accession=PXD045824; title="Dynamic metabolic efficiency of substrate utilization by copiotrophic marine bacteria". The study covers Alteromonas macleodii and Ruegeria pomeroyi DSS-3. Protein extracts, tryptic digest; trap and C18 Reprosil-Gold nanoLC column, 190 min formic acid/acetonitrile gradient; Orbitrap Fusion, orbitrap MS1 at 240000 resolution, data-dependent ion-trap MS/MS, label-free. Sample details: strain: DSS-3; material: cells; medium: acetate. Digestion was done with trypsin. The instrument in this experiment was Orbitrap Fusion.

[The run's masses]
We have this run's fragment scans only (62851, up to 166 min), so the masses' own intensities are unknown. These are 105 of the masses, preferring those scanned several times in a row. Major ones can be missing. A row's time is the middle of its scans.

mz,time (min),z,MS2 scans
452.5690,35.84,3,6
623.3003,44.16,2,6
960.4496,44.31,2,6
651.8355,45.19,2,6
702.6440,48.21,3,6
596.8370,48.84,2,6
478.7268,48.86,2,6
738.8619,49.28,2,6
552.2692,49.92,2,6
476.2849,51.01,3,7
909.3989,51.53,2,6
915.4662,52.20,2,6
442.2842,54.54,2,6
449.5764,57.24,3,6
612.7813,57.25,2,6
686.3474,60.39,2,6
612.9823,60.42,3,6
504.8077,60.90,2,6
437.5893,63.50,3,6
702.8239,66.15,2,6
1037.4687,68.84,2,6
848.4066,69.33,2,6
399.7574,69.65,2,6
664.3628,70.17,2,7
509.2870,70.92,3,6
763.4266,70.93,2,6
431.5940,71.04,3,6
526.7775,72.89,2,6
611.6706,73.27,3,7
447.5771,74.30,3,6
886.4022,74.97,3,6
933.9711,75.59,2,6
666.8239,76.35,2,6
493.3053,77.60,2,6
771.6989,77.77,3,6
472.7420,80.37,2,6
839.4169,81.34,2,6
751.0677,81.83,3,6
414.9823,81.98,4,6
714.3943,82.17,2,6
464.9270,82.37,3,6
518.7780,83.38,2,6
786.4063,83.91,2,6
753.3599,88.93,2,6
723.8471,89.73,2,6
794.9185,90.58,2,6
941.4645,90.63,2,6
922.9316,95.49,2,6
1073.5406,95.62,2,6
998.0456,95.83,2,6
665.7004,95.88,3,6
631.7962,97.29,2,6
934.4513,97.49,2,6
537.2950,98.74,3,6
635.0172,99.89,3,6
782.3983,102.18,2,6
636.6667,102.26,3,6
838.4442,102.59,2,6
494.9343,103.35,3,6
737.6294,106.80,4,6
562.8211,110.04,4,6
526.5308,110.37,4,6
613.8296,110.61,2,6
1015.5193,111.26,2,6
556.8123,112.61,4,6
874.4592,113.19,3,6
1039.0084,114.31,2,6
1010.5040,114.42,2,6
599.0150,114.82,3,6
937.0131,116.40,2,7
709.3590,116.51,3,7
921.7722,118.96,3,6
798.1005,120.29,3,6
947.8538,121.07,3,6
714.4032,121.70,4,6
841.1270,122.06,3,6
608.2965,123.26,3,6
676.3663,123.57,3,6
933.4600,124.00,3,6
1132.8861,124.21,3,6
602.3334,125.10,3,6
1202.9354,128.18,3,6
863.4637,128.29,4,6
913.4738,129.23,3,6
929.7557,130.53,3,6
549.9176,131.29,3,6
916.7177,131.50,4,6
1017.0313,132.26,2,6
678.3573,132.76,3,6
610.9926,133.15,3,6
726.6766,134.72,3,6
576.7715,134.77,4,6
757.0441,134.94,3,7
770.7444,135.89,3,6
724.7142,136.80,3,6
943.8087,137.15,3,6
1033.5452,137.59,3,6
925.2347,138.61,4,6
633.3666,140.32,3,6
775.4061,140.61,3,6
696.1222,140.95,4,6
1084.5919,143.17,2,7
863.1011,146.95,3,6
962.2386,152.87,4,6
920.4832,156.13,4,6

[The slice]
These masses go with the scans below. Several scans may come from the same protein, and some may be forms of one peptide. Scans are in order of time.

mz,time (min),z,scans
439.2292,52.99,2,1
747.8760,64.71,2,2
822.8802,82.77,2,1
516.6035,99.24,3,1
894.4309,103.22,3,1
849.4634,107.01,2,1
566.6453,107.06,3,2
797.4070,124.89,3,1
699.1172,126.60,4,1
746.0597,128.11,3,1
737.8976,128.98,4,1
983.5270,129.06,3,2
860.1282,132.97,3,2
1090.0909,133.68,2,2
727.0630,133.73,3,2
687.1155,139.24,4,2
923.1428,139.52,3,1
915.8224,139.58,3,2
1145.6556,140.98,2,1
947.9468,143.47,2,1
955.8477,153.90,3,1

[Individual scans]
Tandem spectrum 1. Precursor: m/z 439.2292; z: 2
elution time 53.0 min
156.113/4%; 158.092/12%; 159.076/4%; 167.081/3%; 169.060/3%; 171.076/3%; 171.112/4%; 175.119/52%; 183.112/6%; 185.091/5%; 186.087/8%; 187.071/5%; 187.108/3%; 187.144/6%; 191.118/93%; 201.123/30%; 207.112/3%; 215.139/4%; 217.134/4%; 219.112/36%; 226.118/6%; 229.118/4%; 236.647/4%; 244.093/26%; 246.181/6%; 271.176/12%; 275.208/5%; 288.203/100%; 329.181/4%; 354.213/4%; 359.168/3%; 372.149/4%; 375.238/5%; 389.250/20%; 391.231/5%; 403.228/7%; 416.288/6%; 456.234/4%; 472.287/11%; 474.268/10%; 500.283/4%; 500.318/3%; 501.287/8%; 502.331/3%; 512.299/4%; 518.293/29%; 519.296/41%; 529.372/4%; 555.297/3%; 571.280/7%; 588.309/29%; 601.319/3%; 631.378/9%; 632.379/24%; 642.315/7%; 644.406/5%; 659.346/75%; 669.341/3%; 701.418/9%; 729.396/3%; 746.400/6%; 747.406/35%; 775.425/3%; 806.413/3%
Explained peaks: 175.119 -> y1 +R; 288.203 -> y2 +L; 403.228 -> y3 +D; 474.268 -> y4 +A; 588.309 -> y5 +N; 659.346 -> y6 +A; 806.413 -> y7 +F; 219.112 -> b2 +AF; 158.092 -> y1-NH3; 271.176 -> y2-NH3; 571.280 -> y5-NH3; 642.315 -> y6-NH3; 191.118 -> a2; 159.076 -> internal AD-CO; 186.087 -> internal AN; 187.071 -> internal AD; 201.123 -> internal DL-CO; 229.118 -> internal DL; 372.149 -> internal ANAD
Candidate sequences:
1. AFANADLR - firm
Source protein: Antifreeze glycopeptide polyprotein (SPO1633, Q5LSY1)
Another precursor seems to contribute: GADIETLR/2 at m/z 437.73, with 244.093 -> b3; 389.250 -> y3; 518.293 -> y4; 631.378 -> y5; 746.400 -> y6

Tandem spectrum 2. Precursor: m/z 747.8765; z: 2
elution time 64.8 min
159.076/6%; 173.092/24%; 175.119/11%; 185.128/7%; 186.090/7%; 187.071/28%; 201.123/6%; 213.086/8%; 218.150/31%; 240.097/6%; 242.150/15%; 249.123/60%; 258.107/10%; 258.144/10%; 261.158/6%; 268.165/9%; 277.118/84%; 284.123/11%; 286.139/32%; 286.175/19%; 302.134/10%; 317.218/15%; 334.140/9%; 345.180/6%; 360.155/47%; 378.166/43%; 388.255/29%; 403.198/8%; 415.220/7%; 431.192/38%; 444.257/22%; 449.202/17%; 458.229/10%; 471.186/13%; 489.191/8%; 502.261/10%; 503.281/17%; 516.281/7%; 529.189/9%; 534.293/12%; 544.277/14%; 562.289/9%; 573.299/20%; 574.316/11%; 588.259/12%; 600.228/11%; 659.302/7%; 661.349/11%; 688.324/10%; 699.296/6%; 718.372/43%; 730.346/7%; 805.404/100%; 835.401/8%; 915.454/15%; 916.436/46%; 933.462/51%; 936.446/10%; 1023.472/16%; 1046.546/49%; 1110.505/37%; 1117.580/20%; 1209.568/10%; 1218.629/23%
Explained peaks: 218.150 -> y2 +AK; 317.218 -> y3 +V; 388.255 -> y4 +A; 503.281 -> y5 +D; 574.316 -> y6 +A; 661.349 -> y7 +S; 718.372 -> y8 +G; 805.404 -> y9 +S; 933.462 -> y10 +Q; 1046.546 -> y11 +L; 1117.580 -> y12 +A; 1218.629 -> y13 +T; 277.118 -> b2 +FE; 378.166 -> b3 +T; 449.202 -> b4 +A; 562.289 -> b5 +L; 201.123 -> y2-NH3; 915.454 -> y10-H2O; 916.436 -> y10-NH3; 458.229 -> y10-H2O^2; 360.155 -> b3-H2O; 431.192 -> b4-H2O; 544.277 -> b5-H2O; 249.123 -> a2; 534.293 -> a5; 159.076 -> internal SA; 173.092 -> internal TA; 185.128 -> internal AL; 242.150 -> internal LQ; 258.107 -> internal ADA; 268.165 -> internal TAL-H2O; 284.123 -> internal ETA-H2O; 286.175 -> internal TAL; 302.134 -> internal ETA; 415.220 -> internal ETAL
Candidate sequences:
1. FETALQSGSADAVAK - firm
Source protein: Antifreeze glycopeptide polyprotein (SPO1633, Q5LSY1)
Another precursor seems to contribute: GEVVSSTFDEPATR/2 at m/z 747.86, with 175.119 -> y1; 187.071 -> b2; 286.139 -> b3; 444.257 -> y4; 573.299 -> y5; 688.324 -> y6; 936.446 -> y8; 1023.472 -> y9; 1110.505 -> y10; 1209.568 -> y11

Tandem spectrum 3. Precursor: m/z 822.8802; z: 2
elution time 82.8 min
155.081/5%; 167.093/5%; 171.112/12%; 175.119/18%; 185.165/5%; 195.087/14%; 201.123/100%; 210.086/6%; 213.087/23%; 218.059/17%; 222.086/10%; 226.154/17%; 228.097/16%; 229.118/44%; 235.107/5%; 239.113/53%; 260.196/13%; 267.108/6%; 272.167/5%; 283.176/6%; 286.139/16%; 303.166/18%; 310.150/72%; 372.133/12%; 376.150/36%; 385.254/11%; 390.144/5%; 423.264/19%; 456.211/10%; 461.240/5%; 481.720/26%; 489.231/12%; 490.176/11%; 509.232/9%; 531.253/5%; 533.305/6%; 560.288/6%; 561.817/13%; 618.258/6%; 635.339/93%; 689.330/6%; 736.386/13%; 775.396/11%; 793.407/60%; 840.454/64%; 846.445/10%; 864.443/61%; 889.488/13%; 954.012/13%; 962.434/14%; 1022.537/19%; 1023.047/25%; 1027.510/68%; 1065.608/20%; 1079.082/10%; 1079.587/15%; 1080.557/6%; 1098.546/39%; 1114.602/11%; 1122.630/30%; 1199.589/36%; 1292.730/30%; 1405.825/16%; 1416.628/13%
Explained peaks: 260.196 -> y2 +LK; 423.264 -> y3 +Y; 635.339 -> y5 +PD; 736.386 -> y6 +T; 793.407 -> y7 +G; 864.443 -> y8 +A; 1027.510 -> y9 +Y; 1098.546 -> y10 +A; 1199.589 -> y11 +T; 229.118 -> b2 +DI; 286.139 -> b3 +G; 618.258 -> b6 +C[Carbamidomethyl]TA; 775.396 -> y7-H2O; 201.123 -> a2; 171.112 -> internal IG; 213.087 -> internal PD; 218.059 -> internal GC[Carbamidomethyl]; 235.107 -> internal AY; 376.150 -> internal PDY; 390.144 -> internal GC[Carbamidomethyl]TA; 489.231 -> internal PDYL
Candidate sequences:
1. DIGC[Carbamidomethyl]TAYAGTPDYLK - firm
Source protein: Phenylacetate-CoA ligase, putative (SPO3289, Q5LNC3)
Another precursor seems to contribute: THALHEASDVLGLGPKPTQELPR/3 at m/z 822.77, with 175.119 -> y1; 239.113 -> b2; 310.150 -> b3; 385.254 -> y3; 689.330 -> b6; 840.454 -> y7; 962.434 -> b9; 1065.608 -> y9; 1122.630 -> y10; 1292.730 -> y12

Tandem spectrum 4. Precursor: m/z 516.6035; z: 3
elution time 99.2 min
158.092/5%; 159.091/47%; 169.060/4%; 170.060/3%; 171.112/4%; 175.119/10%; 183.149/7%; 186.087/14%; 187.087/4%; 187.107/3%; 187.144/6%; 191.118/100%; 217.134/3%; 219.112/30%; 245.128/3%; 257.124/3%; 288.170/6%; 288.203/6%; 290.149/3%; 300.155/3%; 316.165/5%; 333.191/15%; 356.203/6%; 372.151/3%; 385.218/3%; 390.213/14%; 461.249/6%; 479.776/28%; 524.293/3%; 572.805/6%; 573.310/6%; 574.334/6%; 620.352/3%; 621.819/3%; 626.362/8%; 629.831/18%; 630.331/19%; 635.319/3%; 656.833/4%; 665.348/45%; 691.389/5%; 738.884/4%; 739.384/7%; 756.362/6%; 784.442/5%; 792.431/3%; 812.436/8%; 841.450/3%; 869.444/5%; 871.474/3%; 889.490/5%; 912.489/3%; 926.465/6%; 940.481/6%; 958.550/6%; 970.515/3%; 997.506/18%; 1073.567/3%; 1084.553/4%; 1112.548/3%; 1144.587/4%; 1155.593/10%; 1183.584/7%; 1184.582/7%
Relative to scan 1, the neutral mass is about 670.34 Da heavier. Shared peaks include scan 1's b2. Moved by the same mass: that scan's y2 to 958.550 (y8 here), y3 to 1073.567 (y9 here).
Explained peaks: 333.191 -> y2 +WK; 390.213 -> y3 +G; 461.249 -> y4 +A; 574.334 -> y5 +L; 958.550 -> y8 +LRD; 479.776 -> y8^2; 1073.567 -> y9 +D; 572.805 -> y10^2 +A; 629.831 -> y11^2 +N; 665.348 -> y12^2 +A; 738.884 -> y13^2 +F; 219.112 -> b2 +AF; 290.149 -> b3 +A; 316.165 -> y2-NH3; 656.833 -> y12-NH3^2; 191.118 -> a2; 158.092 -> internal AN-CO; 186.087 -> internal AN; 257.124 -> internal ANA; 300.155 -> internal ADL; 372.151 -> internal ANAD; 385.218 -> internal DLR; 159.091 -> Imm-W; 573.310 -> y10^2 isotope; 630.331 -> y11^2 isotope
Candidate sequences:
1. AFANADLRDLAGWK - firm
Source protein: Antifreeze glycopeptide polyprotein (SPO1633, Q5LSY1)

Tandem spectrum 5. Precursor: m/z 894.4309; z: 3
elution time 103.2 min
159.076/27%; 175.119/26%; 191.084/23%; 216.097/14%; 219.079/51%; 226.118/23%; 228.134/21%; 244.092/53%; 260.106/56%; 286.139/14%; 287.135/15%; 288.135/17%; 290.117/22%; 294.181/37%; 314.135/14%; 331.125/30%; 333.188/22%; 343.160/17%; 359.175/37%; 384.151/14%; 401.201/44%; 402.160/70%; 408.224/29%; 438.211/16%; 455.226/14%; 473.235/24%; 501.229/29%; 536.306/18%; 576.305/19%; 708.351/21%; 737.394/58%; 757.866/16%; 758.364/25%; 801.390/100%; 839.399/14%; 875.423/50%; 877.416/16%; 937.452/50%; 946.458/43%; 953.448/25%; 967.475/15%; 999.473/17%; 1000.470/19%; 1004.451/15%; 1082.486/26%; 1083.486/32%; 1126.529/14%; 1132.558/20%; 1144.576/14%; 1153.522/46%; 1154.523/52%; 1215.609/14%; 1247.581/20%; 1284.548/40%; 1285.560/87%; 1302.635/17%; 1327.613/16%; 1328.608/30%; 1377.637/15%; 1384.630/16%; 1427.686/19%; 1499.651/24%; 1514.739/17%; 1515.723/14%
Explained peaks: none
Candidate sequences: none found
Seems to contain ions of: ASQDVMAENMGDELFK/2 at m/z 892.89, with 159.076 -> b2; 287.135 -> b3; 294.181 -> y2; 402.160 -> b4; 501.229 -> b5; 536.306 -> y4; 708.351 -> y6; 839.399 -> y7; 1082.486 -> y9; 1153.522 -> y10

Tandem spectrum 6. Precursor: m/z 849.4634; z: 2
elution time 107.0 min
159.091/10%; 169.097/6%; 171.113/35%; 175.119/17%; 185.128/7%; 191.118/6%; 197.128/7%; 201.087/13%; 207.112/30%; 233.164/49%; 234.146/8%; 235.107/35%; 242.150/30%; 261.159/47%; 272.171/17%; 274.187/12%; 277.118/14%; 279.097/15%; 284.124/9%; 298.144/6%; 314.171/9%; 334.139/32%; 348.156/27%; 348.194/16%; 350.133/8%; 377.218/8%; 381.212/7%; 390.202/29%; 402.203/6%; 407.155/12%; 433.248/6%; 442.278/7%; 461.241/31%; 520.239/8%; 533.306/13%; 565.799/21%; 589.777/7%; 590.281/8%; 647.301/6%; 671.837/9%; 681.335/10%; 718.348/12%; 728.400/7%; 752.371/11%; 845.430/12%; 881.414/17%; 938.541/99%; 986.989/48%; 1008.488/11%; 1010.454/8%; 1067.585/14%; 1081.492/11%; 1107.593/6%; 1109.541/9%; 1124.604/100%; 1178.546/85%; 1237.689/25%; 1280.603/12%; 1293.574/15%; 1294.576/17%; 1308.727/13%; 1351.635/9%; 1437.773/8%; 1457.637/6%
Explained peaks: 175.119 -> y1 +R; 272.171 -> y2 +P; 442.278 -> y4 +GL; 728.400 -> y7 +NTA; 938.541 -> y9 +PL; 1067.585 -> y10 +E; 1124.604 -> y11 +G; 1237.689 -> y12 +I; 1308.727 -> y13 +A; 1437.773 -> y14 +E; 261.159 -> b2 +LF; 390.202 -> b3 +E; 461.241 -> b4 +A; 233.164 -> a2; 284.124 -> internal GEP; 314.171 -> internal EAI; 348.156 -> internal FEA
Candidate sequences:
1. LFEAIGEPLNTAGLPR - firm
Source protein: Antifreeze glycopeptide polyprotein (SPO1633, Q5LSY1)
Another precursor seems to contribute: IGAYDPAEYWEEVR/2 at m/z 849.39, with 171.113 -> b2; 242.150 -> b3; 274.187 -> y2; 520.239 -> b5; 718.348 -> y5; 881.414 -> y6; 1010.454 -> y7; 1081.492 -> y8; 1178.546 -> y9; 1293.574 -> y10

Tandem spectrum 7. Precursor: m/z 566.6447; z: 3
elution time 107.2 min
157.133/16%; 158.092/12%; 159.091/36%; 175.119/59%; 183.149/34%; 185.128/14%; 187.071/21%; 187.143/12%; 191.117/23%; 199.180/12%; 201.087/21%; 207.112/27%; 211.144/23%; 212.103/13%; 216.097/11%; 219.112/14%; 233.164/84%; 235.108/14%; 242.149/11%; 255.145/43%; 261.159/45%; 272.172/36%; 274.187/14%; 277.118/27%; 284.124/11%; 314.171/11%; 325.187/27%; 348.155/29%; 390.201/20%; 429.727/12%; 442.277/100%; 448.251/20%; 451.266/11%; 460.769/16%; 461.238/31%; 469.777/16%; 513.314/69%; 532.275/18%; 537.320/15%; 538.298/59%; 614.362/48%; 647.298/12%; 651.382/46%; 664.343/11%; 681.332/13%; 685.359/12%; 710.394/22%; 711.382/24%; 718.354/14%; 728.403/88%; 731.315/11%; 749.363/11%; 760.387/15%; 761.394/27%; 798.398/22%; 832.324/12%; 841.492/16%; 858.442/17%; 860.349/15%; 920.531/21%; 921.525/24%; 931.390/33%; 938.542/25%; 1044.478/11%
Same neutral mass as scan 6, in a different charge state and at about the same time. Recurring here: scan 6's b2, b3, b4, y1, y2, y4, y7 and y9.
Explained peaks: 175.119 -> y1 +R; 272.172 -> y2 +P; 442.277 -> y4 +GL; 513.314 -> y5 +A; 614.362 -> y6 +T; 728.403 -> y7 +N; 841.492 -> y8 +L; 938.542 -> y9 +P; 469.777 -> y9^2; 261.159 -> b2 +LF; 390.201 -> b3 +E; 461.238 -> b4 +A; 760.387 -> b7 +IGE; 158.092 -> y1-NH3; 255.145 -> y2-NH3; 710.394 -> y7-H2O; 711.382 -> y7-NH3; 920.531 -> y9-H2O; 460.769 -> y9-H2O^2; 233.164 -> a2; 157.133 -> internal AI-CO; 183.149 -> internal PL-CO; 185.128 -> internal AI; 187.071 -> internal GE; 201.087 -> internal EA; 211.144 -> internal PL; 216.097 -> internal NT; 242.149 -> internal AIG; 277.118 -> internal FE; 284.124 -> internal GEP; 314.171 -> internal EAI; 325.187 -> internal PLN; 348.155 -> internal FEA
Candidate sequences:
1. LFEAIGEPLNTAGLPR - firm
Source protein: Antifreeze glycopeptide polyprotein (SPO1633, Q5LSY1)
Another precursor seems to contribute: VGGDRMDEAIISYLR/3 at m/z 565.62, with 451.266 -> y3; 538.298 -> y4; 651.382 -> y5; 731.315 -> b7; 931.390 -> b9; 1044.478 -> b10

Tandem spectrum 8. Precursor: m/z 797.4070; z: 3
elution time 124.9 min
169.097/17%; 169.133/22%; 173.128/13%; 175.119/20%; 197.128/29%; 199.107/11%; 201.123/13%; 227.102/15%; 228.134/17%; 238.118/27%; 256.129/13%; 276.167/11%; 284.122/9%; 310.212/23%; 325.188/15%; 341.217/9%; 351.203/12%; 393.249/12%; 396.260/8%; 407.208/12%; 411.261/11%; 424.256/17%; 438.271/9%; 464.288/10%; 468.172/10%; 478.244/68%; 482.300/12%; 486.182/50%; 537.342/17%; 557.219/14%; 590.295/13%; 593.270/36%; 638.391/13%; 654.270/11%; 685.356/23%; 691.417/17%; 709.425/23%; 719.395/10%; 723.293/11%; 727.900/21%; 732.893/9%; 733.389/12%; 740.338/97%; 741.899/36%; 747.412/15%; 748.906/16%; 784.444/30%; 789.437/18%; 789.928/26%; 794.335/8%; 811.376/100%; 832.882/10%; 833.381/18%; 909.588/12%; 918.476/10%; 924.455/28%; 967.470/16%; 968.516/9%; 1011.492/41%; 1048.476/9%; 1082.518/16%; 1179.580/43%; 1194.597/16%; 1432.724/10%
Explained peaks: none
Candidate sequences: no reliable match

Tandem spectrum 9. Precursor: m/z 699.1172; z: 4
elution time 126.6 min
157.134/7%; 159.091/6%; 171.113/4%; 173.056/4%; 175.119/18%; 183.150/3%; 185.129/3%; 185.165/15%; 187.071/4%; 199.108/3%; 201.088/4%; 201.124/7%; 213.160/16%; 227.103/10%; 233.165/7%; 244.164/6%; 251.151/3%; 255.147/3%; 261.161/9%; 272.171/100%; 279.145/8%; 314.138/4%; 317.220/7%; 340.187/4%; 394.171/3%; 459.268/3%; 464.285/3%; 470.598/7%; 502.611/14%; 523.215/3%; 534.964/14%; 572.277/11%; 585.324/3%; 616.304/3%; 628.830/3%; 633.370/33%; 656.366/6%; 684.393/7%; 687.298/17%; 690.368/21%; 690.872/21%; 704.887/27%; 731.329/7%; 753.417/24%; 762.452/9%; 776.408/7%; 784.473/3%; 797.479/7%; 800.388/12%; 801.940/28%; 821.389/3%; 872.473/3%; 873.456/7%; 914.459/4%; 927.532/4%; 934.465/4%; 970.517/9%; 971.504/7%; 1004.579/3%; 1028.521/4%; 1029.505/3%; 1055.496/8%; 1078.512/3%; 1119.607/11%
Explained peaks: 175.119 -> y1 +R; 633.370 -> y5; 585.324 -> y10^2; 656.366 -> y12^2 +AA; 704.887 -> y13^2 +P; 753.417 -> y14^2 +P; 502.611 -> y14^3; 801.940 -> y15^2 +P; 534.964 -> y15^3; 261.161 -> b2 +FL; 1078.512 -> b9; 971.504 -> y18-H2O^2; 233.165 -> a2; 340.187 -> internal PEI; 731.329 -> internal PEIFED
Candidate sequences:
1. FLSPEIFEDLPPPAAPARPDPLTFR - good
Source protein: Antifreeze glycopeptide polyprotein (SPO1633, Q5LSY1)

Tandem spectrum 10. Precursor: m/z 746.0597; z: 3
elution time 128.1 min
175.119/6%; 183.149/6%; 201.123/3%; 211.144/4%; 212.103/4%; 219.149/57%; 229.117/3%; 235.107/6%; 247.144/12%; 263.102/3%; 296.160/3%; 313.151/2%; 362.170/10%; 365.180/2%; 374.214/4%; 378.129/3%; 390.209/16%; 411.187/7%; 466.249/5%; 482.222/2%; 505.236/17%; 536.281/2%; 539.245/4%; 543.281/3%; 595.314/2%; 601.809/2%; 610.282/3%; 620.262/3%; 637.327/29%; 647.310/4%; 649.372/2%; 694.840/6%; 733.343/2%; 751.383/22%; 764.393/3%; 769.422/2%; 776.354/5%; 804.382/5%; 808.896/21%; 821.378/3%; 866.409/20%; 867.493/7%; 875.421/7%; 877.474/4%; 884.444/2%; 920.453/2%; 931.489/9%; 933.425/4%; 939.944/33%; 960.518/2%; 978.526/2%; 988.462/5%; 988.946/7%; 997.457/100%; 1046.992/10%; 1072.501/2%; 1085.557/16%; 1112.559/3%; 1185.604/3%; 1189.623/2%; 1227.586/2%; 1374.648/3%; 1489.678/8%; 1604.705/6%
Explained peaks: none
Candidate sequences: no peptide assigned

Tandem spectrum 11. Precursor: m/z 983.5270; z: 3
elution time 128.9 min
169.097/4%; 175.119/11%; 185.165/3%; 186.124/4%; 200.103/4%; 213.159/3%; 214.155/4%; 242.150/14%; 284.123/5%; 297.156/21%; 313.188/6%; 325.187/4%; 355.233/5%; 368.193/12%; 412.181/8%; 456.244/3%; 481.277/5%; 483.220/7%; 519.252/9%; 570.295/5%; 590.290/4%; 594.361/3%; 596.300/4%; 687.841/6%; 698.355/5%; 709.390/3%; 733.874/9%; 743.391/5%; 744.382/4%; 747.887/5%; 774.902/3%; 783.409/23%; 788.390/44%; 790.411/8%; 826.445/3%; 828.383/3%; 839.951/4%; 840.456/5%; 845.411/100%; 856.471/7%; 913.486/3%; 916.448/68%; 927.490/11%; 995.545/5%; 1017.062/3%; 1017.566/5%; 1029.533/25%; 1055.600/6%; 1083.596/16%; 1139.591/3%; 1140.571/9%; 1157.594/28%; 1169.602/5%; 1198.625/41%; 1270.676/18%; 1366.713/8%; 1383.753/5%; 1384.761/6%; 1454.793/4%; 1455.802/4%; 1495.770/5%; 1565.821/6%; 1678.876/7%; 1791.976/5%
Explained peaks: 175.119 -> y1 +R; 519.252 -> y4 +SQE; 590.290 -> y5 +A; 788.390 -> y7 +PT; 845.411 -> y8 +G; 916.448 -> y9 +A; 1029.533 -> y10 +L; 1157.594 -> y11 +Q; 1270.676 -> y12 +I; 1383.753 -> y13 +L; 1454.793 -> y14 +A; 743.391 -> b6; 856.471 -> b7 +L; 913.486 -> b8 +G; 1083.596 -> b10 +AV; 1198.625 -> b11 +D; 1366.713 -> b13 +PA; 747.887 -> b14^2 +Q; 1565.821 -> b15 +A; 783.409 -> b15^2; 839.951 -> b16^2 +L; 1791.976 -> b17 +I; 1017.062 -> b19^2 +QL; 828.383 -> y8-NH3; 1140.571 -> y11-NH3; 570.295 -> y11-H2O^2; 774.902 -> b15-NH3^2; 1055.600 -> a10; 169.097 -> internal PA; 200.103 -> internal AQ; 214.155 -> internal QL-CO; 242.150 -> internal QL; 284.123 -> internal DPA; 297.156 -> internal PAQ; 313.188 -> internal QAL; 355.233 -> internal LIQ; 368.193 -> internal PAQA; 412.181 -> internal DPAQ; 481.277 -> internal PAQAL; 594.361 -> internal PAQALI; 840.456 -> b16^2 isotope; 1017.566 -> b19^2 isotope; 1384.761 -> y13 isotope; 1455.802 -> y14 isotope
Candidate sequences:
1. VDRLMQLGAVDPAQALIQLAGPTASQER - firm
Source protein: Antifreeze glycopeptide polyprotein (SPO1633, Q5LSY1)

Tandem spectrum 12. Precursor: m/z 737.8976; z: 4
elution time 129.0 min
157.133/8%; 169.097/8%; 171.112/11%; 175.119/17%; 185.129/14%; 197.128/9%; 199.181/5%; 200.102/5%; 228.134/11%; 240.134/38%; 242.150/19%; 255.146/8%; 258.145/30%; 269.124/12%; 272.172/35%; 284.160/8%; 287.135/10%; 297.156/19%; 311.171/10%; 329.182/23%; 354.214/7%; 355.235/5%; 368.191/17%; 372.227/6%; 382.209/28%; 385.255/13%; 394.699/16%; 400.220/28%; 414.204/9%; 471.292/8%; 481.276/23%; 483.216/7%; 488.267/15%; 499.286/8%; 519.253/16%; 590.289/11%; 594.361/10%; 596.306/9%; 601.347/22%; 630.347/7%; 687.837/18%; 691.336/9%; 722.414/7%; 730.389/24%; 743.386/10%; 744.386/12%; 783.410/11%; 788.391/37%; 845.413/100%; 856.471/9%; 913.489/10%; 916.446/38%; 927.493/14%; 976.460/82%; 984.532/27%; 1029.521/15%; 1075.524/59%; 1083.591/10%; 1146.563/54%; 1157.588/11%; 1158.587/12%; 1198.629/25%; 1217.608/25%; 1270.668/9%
The same neutral mass as scan 11, at another charge and at about the same time. Shared peaks include scan 11's y4, y5, y7, y8, y9, y10, y11 and y12.
Explained peaks: 175.119 -> y1 +R; 519.253 -> y4 +SQE; 590.289 -> y5 +A; 691.336 -> y6 +T; 788.391 -> y7 +P; 394.699 -> y7^2; 845.413 -> y8 +G; 916.446 -> y9 +A; 1029.521 -> y10 +L; 1157.588 -> y11 +Q; 1270.668 -> y12 +I; 743.386 -> b6; 856.471 -> b7 +L; 913.489 -> b8 +G; 984.532 -> b9 +A; 1083.591 -> b10 +V; 1198.629 -> b11 +D; 783.410 -> b15^2; 287.135 -> y2-NH3; 414.204 -> y3-H2O; 228.134 -> internal GAV; 242.150 -> internal LGA; 297.156 -> internal PAQ; 355.235 -> internal LIQ; 368.191 -> internal PAQA; 481.276 -> internal PAQAL; 594.361 -> internal PAQALI; 1158.587 -> y11 isotope
Candidate sequences:
1. VDRLMQLGAVDPAQALIQLAGPTASQER - firm
Source protein: Antifreeze glycopeptide polyprotein (SPO1633, Q5LSY1)

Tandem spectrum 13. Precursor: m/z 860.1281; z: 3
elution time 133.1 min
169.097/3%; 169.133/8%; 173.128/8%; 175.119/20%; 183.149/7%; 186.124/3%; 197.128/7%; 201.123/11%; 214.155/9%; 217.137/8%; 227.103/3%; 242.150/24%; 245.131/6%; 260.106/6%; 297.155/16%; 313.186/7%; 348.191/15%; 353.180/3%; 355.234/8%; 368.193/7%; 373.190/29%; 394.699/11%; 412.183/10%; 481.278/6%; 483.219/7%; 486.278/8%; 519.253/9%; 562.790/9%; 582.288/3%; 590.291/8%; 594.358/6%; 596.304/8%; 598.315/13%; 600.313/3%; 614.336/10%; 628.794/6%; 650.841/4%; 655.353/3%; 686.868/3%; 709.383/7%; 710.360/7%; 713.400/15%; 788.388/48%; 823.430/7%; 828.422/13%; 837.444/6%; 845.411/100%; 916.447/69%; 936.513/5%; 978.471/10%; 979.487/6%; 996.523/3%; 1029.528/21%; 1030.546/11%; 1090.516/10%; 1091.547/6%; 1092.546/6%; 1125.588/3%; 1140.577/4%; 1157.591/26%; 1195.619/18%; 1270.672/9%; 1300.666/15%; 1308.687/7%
Against scan 11, this peptide measures about 370.20 Da lighter. The peaks in common include that scan's y4, y5, y7, y8, y9, y10, y11 and y12. Moved by the same mass: that scan's b6 to 373.190 (b3 here), b7 to 486.278 (b4 here), b10 to 713.400 (b7 here), b11 to 828.422 (b8 here), b13 to 996.523 (b10 here).
Explained peaks: 175.119 -> y1 +R; 519.253 -> y4 +SQE; 590.291 -> y5 +A; 788.388 -> y7 +PT; 394.699 -> y7^2; 845.411 -> y8 +G; 916.447 -> y9 +A; 1029.528 -> y10 +L; 1157.591 -> y11 +Q; 1270.672 -> y12 +I; 245.131 -> b2 +LM; 373.190 -> b3 +Q; 486.278 -> b4 +L; 614.336 -> b6 +GA; 713.400 -> b7 +V; 828.422 -> b8 +D; 996.523 -> b10 +PA; 1195.619 -> b12 +QA; 1308.687 -> b13 +L; 1140.577 -> y11-NH3; 979.487 -> b10-NH3; 217.137 -> a2; 169.097 -> internal PA; 214.155 -> internal QL-CO; 242.150 -> internal QL; 260.106 -> internal MQ; 297.155 -> internal PAQ; 313.186 -> internal QAL; 355.234 -> internal LIQ; 368.193 -> internal PAQA; 412.183 -> internal DPAQ; 481.278 -> internal PAQAL; 594.358 -> internal PAQALI
Candidate sequences:
1. LMQLGAVDPAQALIQLAGPTASQER - firm
Source protein: Antifreeze glycopeptide polyprotein (SPO1633, Q5LSY1)

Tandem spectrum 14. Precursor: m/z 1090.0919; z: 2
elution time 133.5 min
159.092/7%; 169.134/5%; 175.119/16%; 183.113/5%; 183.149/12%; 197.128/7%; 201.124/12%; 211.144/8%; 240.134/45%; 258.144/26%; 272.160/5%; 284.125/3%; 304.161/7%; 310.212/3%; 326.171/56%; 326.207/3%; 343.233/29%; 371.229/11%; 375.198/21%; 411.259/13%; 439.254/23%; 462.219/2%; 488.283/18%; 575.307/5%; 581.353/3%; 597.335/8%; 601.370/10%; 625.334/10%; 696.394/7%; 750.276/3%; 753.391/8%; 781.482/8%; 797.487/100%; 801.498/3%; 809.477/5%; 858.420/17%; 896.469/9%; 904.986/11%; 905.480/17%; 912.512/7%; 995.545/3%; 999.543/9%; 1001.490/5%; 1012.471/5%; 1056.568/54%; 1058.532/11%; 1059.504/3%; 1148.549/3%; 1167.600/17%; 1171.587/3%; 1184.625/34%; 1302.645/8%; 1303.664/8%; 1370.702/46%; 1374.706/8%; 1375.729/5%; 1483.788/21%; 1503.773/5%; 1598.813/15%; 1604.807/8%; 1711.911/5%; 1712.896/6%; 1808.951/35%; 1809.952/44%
Explained peaks: 175.119 -> y1 +R; 304.161 -> y2 +E; 375.198 -> y3 +A; 488.283 -> y4 +L; 601.370 -> y5 +L; 797.487 -> y7 +PV; 912.512 -> y8 +D; 999.543 -> y9 +S; 1056.568 -> y10 +G; 1184.625 -> y11 +Q; 1370.702 -> y12 +W; 1483.788 -> y13 +L; 1598.813 -> y14 +D; 1711.911 -> y15 +L; 1808.951 -> y16 +P; 904.986 -> y16^2; 201.124 -> b2 +VT; 258.144 -> b3 +G; 371.229 -> b4 +L; 696.394 -> b7 +PLD; 809.477 -> b8 +L; 995.545 -> b9 +W; 1167.600 -> y11-NH3; 896.469 -> y16-NH3^2; 183.113 -> b2-H2O; 240.134 -> b3-H2O; 343.233 -> a4; 781.482 -> a8; 169.134 -> internal PV-CO; 183.149 -> internal LP-CO; 197.128 -> internal PV; 211.144 -> internal LP; 272.160 -> internal TGL; 310.212 -> internal PVL; 326.171 -> internal PLD; 439.254 -> internal LPLD; 625.334 -> internal PLDLW; 753.391 -> internal PLDLWQ; 159.092 -> Imm-W; 905.480 -> y16^2 isotope; 1809.952 -> y16 isotope
Candidate sequences:
1. VTGLPLDLWQGSDPVLLAER - firm
Source protein: Antifreeze glycopeptide polyprotein (SPO1633, Q5LSY1)
Another precursor seems to contribute: FATSDDMPVSAVMTTNDLAMLAEPADLDEAK/3 at m/z 1090.50, with 462.219 -> y4; 575.307 -> y5; 858.420 -> y8; 1171.587 -> y11

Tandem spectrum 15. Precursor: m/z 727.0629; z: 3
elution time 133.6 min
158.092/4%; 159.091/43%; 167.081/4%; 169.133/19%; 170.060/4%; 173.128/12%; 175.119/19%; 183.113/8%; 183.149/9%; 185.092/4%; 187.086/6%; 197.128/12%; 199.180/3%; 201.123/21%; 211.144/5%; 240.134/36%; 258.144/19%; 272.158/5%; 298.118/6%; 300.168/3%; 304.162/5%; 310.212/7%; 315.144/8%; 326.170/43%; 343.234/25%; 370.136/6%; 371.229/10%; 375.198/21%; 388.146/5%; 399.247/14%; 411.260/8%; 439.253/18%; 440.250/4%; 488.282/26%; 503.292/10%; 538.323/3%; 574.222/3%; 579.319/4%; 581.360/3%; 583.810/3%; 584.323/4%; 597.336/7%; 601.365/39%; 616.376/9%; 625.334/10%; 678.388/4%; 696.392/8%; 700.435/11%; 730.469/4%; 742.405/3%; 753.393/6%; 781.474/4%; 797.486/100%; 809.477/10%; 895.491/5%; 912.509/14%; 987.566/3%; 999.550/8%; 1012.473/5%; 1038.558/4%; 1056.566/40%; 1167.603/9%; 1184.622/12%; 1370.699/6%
Same neutral mass as scan 14, in a different charge state and at about the same time. The peaks in common include that scan's y4, y5, y7, y8, y9, y10, y11 and y12.
Explained peaks: 175.119 -> y1 +R; 304.162 -> y2 +E; 375.198 -> y3 +A; 488.282 -> y4 +L; 601.365 -> y5 +L; 700.435 -> y6 +V; 797.486 -> y7 +P; 399.247 -> y7^2; 912.509 -> y8 +D; 999.550 -> y9 +S; 1056.566 -> y10 +G; 1184.622 -> y11 +Q; 1370.699 -> y12 +W; 742.405 -> y13^2 +L; 201.123 -> b2 +VT; 258.144 -> b3 +G; 371.229 -> b4 +L; 581.360 -> b6 +PL; 696.392 -> b7 +D; 809.477 -> b8 +L; 158.092 -> y1-NH3; 895.491 -> y8-NH3; 1038.558 -> y10-H2O; 1167.603 -> y11-NH3; 583.810 -> y11-H2O^2; 183.113 -> b2-H2O; 240.134 -> b3-H2O; 173.128 -> a2; 343.234 -> a4; 169.133 -> internal PV-CO; 183.149 -> internal LP-CO; 197.128 -> internal PV; 211.144 -> internal LP; 272.158 -> internal TGL; 300.168 -> internal LW; 310.212 -> internal PVL; 315.144 -> internal WQ; 326.170 -> internal PLD; 388.146 -> internal QGSD; 439.253 -> internal LPLD; 625.334 -> internal PLDLW; 753.393 -> internal PLDLWQ; 159.091 -> Imm-W
Candidate sequences:
1. VTGLPLDLWQGSDPVLLAER - firm
Source protein: Antifreeze glycopeptide polyprotein (SPO1633, Q5LSY1)

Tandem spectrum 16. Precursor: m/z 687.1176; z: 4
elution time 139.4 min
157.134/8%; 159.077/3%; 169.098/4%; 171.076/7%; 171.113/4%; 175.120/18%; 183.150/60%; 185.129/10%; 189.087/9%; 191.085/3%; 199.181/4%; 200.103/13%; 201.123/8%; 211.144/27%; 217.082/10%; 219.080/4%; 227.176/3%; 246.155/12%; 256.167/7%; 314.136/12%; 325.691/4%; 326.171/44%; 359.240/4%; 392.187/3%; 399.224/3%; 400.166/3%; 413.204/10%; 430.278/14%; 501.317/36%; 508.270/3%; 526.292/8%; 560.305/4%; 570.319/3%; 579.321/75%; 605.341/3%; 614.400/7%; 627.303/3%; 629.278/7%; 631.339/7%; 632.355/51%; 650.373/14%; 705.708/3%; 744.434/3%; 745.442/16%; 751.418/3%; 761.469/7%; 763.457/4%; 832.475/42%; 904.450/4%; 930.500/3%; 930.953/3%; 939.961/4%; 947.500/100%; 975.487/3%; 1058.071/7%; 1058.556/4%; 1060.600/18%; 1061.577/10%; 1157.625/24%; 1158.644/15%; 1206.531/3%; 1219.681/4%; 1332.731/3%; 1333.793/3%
Explained peaks: 175.120 -> y1 +R; 246.155 -> y2 +A; 359.240 -> y3 +L; 430.278 -> y4 +A; 501.317 -> y5 +A; 614.400 -> y6 +L; 761.469 -> y7 +F; 1332.731 -> y14; 1058.071 -> y22^2; 227.176 -> b2 +LL; 631.339 -> b6; 744.434 -> y7-NH3; 1157.625 -> y12-NH3; 579.321 -> y12-NH3^2; 199.181 -> a2; 256.167 -> internal AAL
Candidate sequences:
1. LLSPGYEEAALTPAGTGADVAFLAALAR - good
Source protein: Antifreeze glycopeptide polyprotein (SPO1633, Q5LSY1)

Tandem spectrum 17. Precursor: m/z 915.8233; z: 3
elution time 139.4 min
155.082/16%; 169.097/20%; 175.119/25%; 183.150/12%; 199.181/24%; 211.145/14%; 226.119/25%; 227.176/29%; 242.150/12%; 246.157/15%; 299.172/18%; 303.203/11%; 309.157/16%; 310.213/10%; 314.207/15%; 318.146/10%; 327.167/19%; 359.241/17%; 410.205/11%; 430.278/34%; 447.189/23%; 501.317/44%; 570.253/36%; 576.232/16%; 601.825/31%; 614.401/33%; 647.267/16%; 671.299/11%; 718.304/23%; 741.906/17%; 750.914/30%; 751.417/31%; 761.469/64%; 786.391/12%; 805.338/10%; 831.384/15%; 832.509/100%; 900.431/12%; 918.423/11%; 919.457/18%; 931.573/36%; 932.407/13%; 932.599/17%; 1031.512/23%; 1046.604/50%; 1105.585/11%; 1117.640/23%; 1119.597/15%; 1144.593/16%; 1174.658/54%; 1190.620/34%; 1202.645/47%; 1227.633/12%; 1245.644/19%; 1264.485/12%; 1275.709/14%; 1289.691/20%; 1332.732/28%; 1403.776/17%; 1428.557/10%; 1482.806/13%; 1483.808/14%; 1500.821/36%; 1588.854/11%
Same neutral mass as scan 16, in a different charge state and at about the same time. Recurring here: that scan's y1, y2, y3, y4, y5, y6, y7 and y14.
Explained peaks: 175.119 -> y1 +R; 246.157 -> y2 +A; 359.241 -> y3 +L; 430.278 -> y4 +A; 501.317 -> y5 +A; 614.401 -> y6 +L; 761.469 -> y7 +F; 832.509 -> y8 +A; 931.573 -> y9 +V; 1046.604 -> y10 +D; 1117.640 -> y11 +A; 1174.658 -> y12 +G; 1275.709 -> y13 +T; 1332.732 -> y14 +G; 1403.776 -> y15 +A; 1500.821 -> y16 +P; 750.914 -> y16^2; 227.176 -> b2 +LL; 314.207 -> b3 +S; 1031.512 -> b10; 1144.593 -> b11 +L; 1245.644 -> b12 +T; 1482.806 -> y16-H2O; 1483.808 -> y16-NH3; 741.906 -> y16-H2O^2; 1227.633 -> b12-H2O; 199.181 -> a2; 155.082 -> internal PG; 169.097 -> internal PA; 226.119 -> internal PAG; 318.146 -> internal PGY; 327.167 -> internal TPAG; 447.189 -> internal PGYE; 576.232 -> internal PGYEE; 647.267 -> internal PGYEEA; 751.417 -> y16^2 isotope
Candidate sequences:
1. LLSPGYEEAALTPAGTGADVAFLAALAR - firm
Source protein: Antifreeze glycopeptide polyprotein (SPO1633, Q5LSY1)

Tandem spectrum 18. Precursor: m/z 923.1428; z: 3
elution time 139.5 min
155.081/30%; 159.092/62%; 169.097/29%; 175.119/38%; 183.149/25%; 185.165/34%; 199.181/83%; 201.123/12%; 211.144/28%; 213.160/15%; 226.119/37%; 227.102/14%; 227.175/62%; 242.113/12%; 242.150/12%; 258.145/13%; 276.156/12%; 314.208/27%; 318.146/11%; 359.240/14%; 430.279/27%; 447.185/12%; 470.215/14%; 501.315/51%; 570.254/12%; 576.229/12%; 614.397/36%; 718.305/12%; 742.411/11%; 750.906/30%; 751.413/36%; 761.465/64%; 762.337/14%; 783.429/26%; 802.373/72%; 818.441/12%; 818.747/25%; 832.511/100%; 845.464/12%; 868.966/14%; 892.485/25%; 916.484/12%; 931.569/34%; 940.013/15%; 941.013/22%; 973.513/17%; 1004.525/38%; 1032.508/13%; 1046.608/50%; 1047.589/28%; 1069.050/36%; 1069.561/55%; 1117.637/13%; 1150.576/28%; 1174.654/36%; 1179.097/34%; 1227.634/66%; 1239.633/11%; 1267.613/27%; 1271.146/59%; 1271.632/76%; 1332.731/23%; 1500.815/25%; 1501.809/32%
Explained peaks: none
Candidate sequences: unidentified

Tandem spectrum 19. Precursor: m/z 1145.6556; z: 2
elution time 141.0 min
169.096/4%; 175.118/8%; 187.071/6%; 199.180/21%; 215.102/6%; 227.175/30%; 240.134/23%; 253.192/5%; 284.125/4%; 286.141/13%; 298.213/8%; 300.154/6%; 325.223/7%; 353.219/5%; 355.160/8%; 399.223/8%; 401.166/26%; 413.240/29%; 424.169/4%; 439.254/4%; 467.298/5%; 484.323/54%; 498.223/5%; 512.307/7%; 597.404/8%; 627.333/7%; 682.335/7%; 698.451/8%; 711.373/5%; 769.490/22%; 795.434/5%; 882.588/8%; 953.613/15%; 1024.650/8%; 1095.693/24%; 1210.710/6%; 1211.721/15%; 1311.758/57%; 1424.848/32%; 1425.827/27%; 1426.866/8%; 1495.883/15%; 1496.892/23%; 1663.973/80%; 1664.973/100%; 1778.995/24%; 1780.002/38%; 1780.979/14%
Explained peaks: 175.118 -> y1 +R; 484.323 -> y4 +PVL; 597.404 -> y5 +L; 698.451 -> y6 +T; 769.490 -> y7 +A; 882.588 -> y8 +L; 953.613 -> y9 +A; 1024.650 -> y10 +A; 1095.693 -> y11 +A; 1210.710 -> y12 +D; 1311.758 -> y13 +T; 1424.848 -> y14 +I; 1495.883 -> y15 +A; 1663.973 -> y17 +PA; 1778.995 -> y18 +D; 227.175 -> b2 +LL; 298.213 -> b3 +A; 413.240 -> b4 +D; 512.307 -> b5 +V; 627.333 -> b6 +D; 795.434 -> b8 +PA; 467.298 -> y4-NH3; 199.180 -> a2; 169.096 -> internal PA; 187.071 -> internal AD; 215.102 -> internal DV; 240.134 -> internal PAA; 284.125 -> internal DPA; 286.141 -> internal ADV; 300.154 -> internal LAD; 353.219 -> internal PAAI; 355.160 -> internal DPAA; 399.223 -> internal LADV; 401.166 -> internal ADVD; 1496.892 -> y15 isotope; 1664.973 -> y17 isotope; 1780.002 -> y18 isotope
Candidate sequences:
1. LLADVDPAAITDAAALATLPVLR - firm
Source protein: Phenylacetate-CoA ligase, putative (SPO3289, Q5LNC3)

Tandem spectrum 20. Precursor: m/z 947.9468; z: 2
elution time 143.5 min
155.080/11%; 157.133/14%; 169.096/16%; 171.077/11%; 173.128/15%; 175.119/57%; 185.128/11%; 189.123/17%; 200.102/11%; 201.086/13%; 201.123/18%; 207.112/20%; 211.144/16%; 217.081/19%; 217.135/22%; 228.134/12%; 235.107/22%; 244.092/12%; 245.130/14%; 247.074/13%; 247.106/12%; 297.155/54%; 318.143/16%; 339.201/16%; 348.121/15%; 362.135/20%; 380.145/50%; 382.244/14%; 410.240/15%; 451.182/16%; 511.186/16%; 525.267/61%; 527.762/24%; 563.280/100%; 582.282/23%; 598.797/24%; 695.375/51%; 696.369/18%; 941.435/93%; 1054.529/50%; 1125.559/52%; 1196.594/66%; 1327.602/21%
Explained peaks: none
Candidate sequences: no peptide assigned

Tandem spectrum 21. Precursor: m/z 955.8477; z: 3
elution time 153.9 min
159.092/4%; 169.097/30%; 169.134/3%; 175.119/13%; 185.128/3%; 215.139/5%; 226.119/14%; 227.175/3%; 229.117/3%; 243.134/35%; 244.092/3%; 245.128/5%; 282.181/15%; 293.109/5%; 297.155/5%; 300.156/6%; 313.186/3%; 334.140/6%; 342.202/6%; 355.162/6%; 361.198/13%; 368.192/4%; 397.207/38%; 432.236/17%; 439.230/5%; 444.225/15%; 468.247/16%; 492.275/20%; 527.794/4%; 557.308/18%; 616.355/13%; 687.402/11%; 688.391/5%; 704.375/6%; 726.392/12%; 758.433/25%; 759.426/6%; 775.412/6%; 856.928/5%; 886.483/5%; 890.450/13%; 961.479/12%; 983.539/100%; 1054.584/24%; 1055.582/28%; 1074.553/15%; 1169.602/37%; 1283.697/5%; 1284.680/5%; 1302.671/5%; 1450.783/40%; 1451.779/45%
Explained peaks: 175.119 -> y1 +R; 361.198 -> y2 +W; 432.236 -> y3 +A; 616.355 -> y5 +AL; 687.402 -> y6 +A; 758.433 -> y7 +A; 886.483 -> y8 +Q; 983.539 -> y9 +P; 492.275 -> y9^2; 1054.584 -> y10 +A; 527.794 -> y10^2; 1169.602 -> y11 +D; 1450.783 -> y14 +PAL; 243.134 -> b2 +LE; 342.202 -> b3 +V; 1302.671 -> b12; 215.139 -> a2; 169.097 -> internal PA; 185.128 -> internal AL; 226.119 -> internal PQ; 229.117 -> internal EV; 245.128 -> internal PF; 282.181 -> internal ALP; 297.155 -> internal APQ; 300.156 -> internal DAL; 313.186 -> internal AQL; 334.140 -> internal FAD; 368.192 -> internal APQA; 397.207 -> internal DALP; 439.230 -> internal PQAAA; 444.225 -> internal PFAQ; 468.247 -> internal PALDA; 557.308 -> internal PFAQL; 704.375 -> internal PFAQLF; 159.092 -> Imm-W; 1055.582 -> y10 isotope; 1451.779 -> y14 isotope
Candidate sequences:
1. LEVPFAQLFADALPALDAPQAAALAWR - firm
Source protein: Antifreeze glycopeptide polyprotein (SPO1633, Q5LSY1)

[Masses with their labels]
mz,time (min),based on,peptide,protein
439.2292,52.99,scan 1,AFANADLR,Antifreeze glycopeptide polyprotein (Q5LSY1)
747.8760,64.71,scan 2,FETALQSGSADAVAK,Antifreeze glycopeptide polyprotein (Q5LSY1)
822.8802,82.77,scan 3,DIGC[Carbamidomethyl]TAYAGTPDYLK,"Phenylacetate-CoA ligase, putative (Q5LNC3)"
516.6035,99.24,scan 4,AFANADLRDLAGWK,Antifreeze glycopeptide polyprotein (Q5LSY1)
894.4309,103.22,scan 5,not assigned,-
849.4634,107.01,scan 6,LFEAIGEPLNTAGLPR,Antifreeze glycopeptide polyprotein (Q5LSY1)
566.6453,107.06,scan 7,LFEAIGEPLNTAGLPR,Antifreeze glycopeptide polyprotein (Q5LSY1)
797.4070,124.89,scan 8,not assigned,-
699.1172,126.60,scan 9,FLSPEIFEDLPPPAAPARPDPLTFR,Antifreeze glycopeptide polyprotein (Q5LSY1)
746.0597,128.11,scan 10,not assigned,-
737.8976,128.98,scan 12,VDRLMQLGAVDPAQALIQLAGPTASQER,Antifreeze glycopeptide polyprotein (Q5LSY1)
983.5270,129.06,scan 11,VDRLMQLGAVDPAQALIQLAGPTASQER,Antifreeze glycopeptide polyprotein (Q5LSY1)
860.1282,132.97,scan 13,LMQLGAVDPAQALIQLAGPTASQER,Antifreeze glycopeptide polyprotein (Q5LSY1)
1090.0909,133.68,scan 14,VTGLPLDLWQGSDPVLLAER,Antifreeze glycopeptide polyprotein (Q5LSY1)
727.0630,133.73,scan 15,VTGLPLDLWQGSDPVLLAER,Antifreeze glycopeptide polyprotein (Q5LSY1)
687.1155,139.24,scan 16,LLSPGYEEAALTPAGTGADVAFLAALAR,Antifreeze glycopeptide polyprotein (Q5LSY1)
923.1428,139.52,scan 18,not assigned,-
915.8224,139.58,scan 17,LLSPGYEEAALTPAGTGADVAFLAALAR,Antifreeze glycopeptide polyprotein (Q5LSY1)
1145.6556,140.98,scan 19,LLADVDPAAITDAAALATLPVLR,"Phenylacetate-CoA ligase, putative (Q5LNC3)"
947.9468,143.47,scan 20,not assigned,-
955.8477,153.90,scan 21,LEVPFAQLFADALPALDAPQAAALAWR,Antifreeze glycopeptide polyprotein (Q5LSY1)

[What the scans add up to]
- Scans 1, 2, 4, 6, 7, 9, 11, 12, 13, 14, 15, 16, 17 and 21: 10 peptides of Antifreeze glycopeptide polyprotein (SPO1633, Q5LSY1). These scans cover residues 66-85, 127-154, 225-279, 324-338, 352-378 and 381-408 of its 498 residues.
- Scans 3 and 19: 2 peptides of Phenylacetate-CoA ligase, putative (SPO3289, Q5LNC3). These scans cover residues 39-61 and 167-181 of its 405 residues.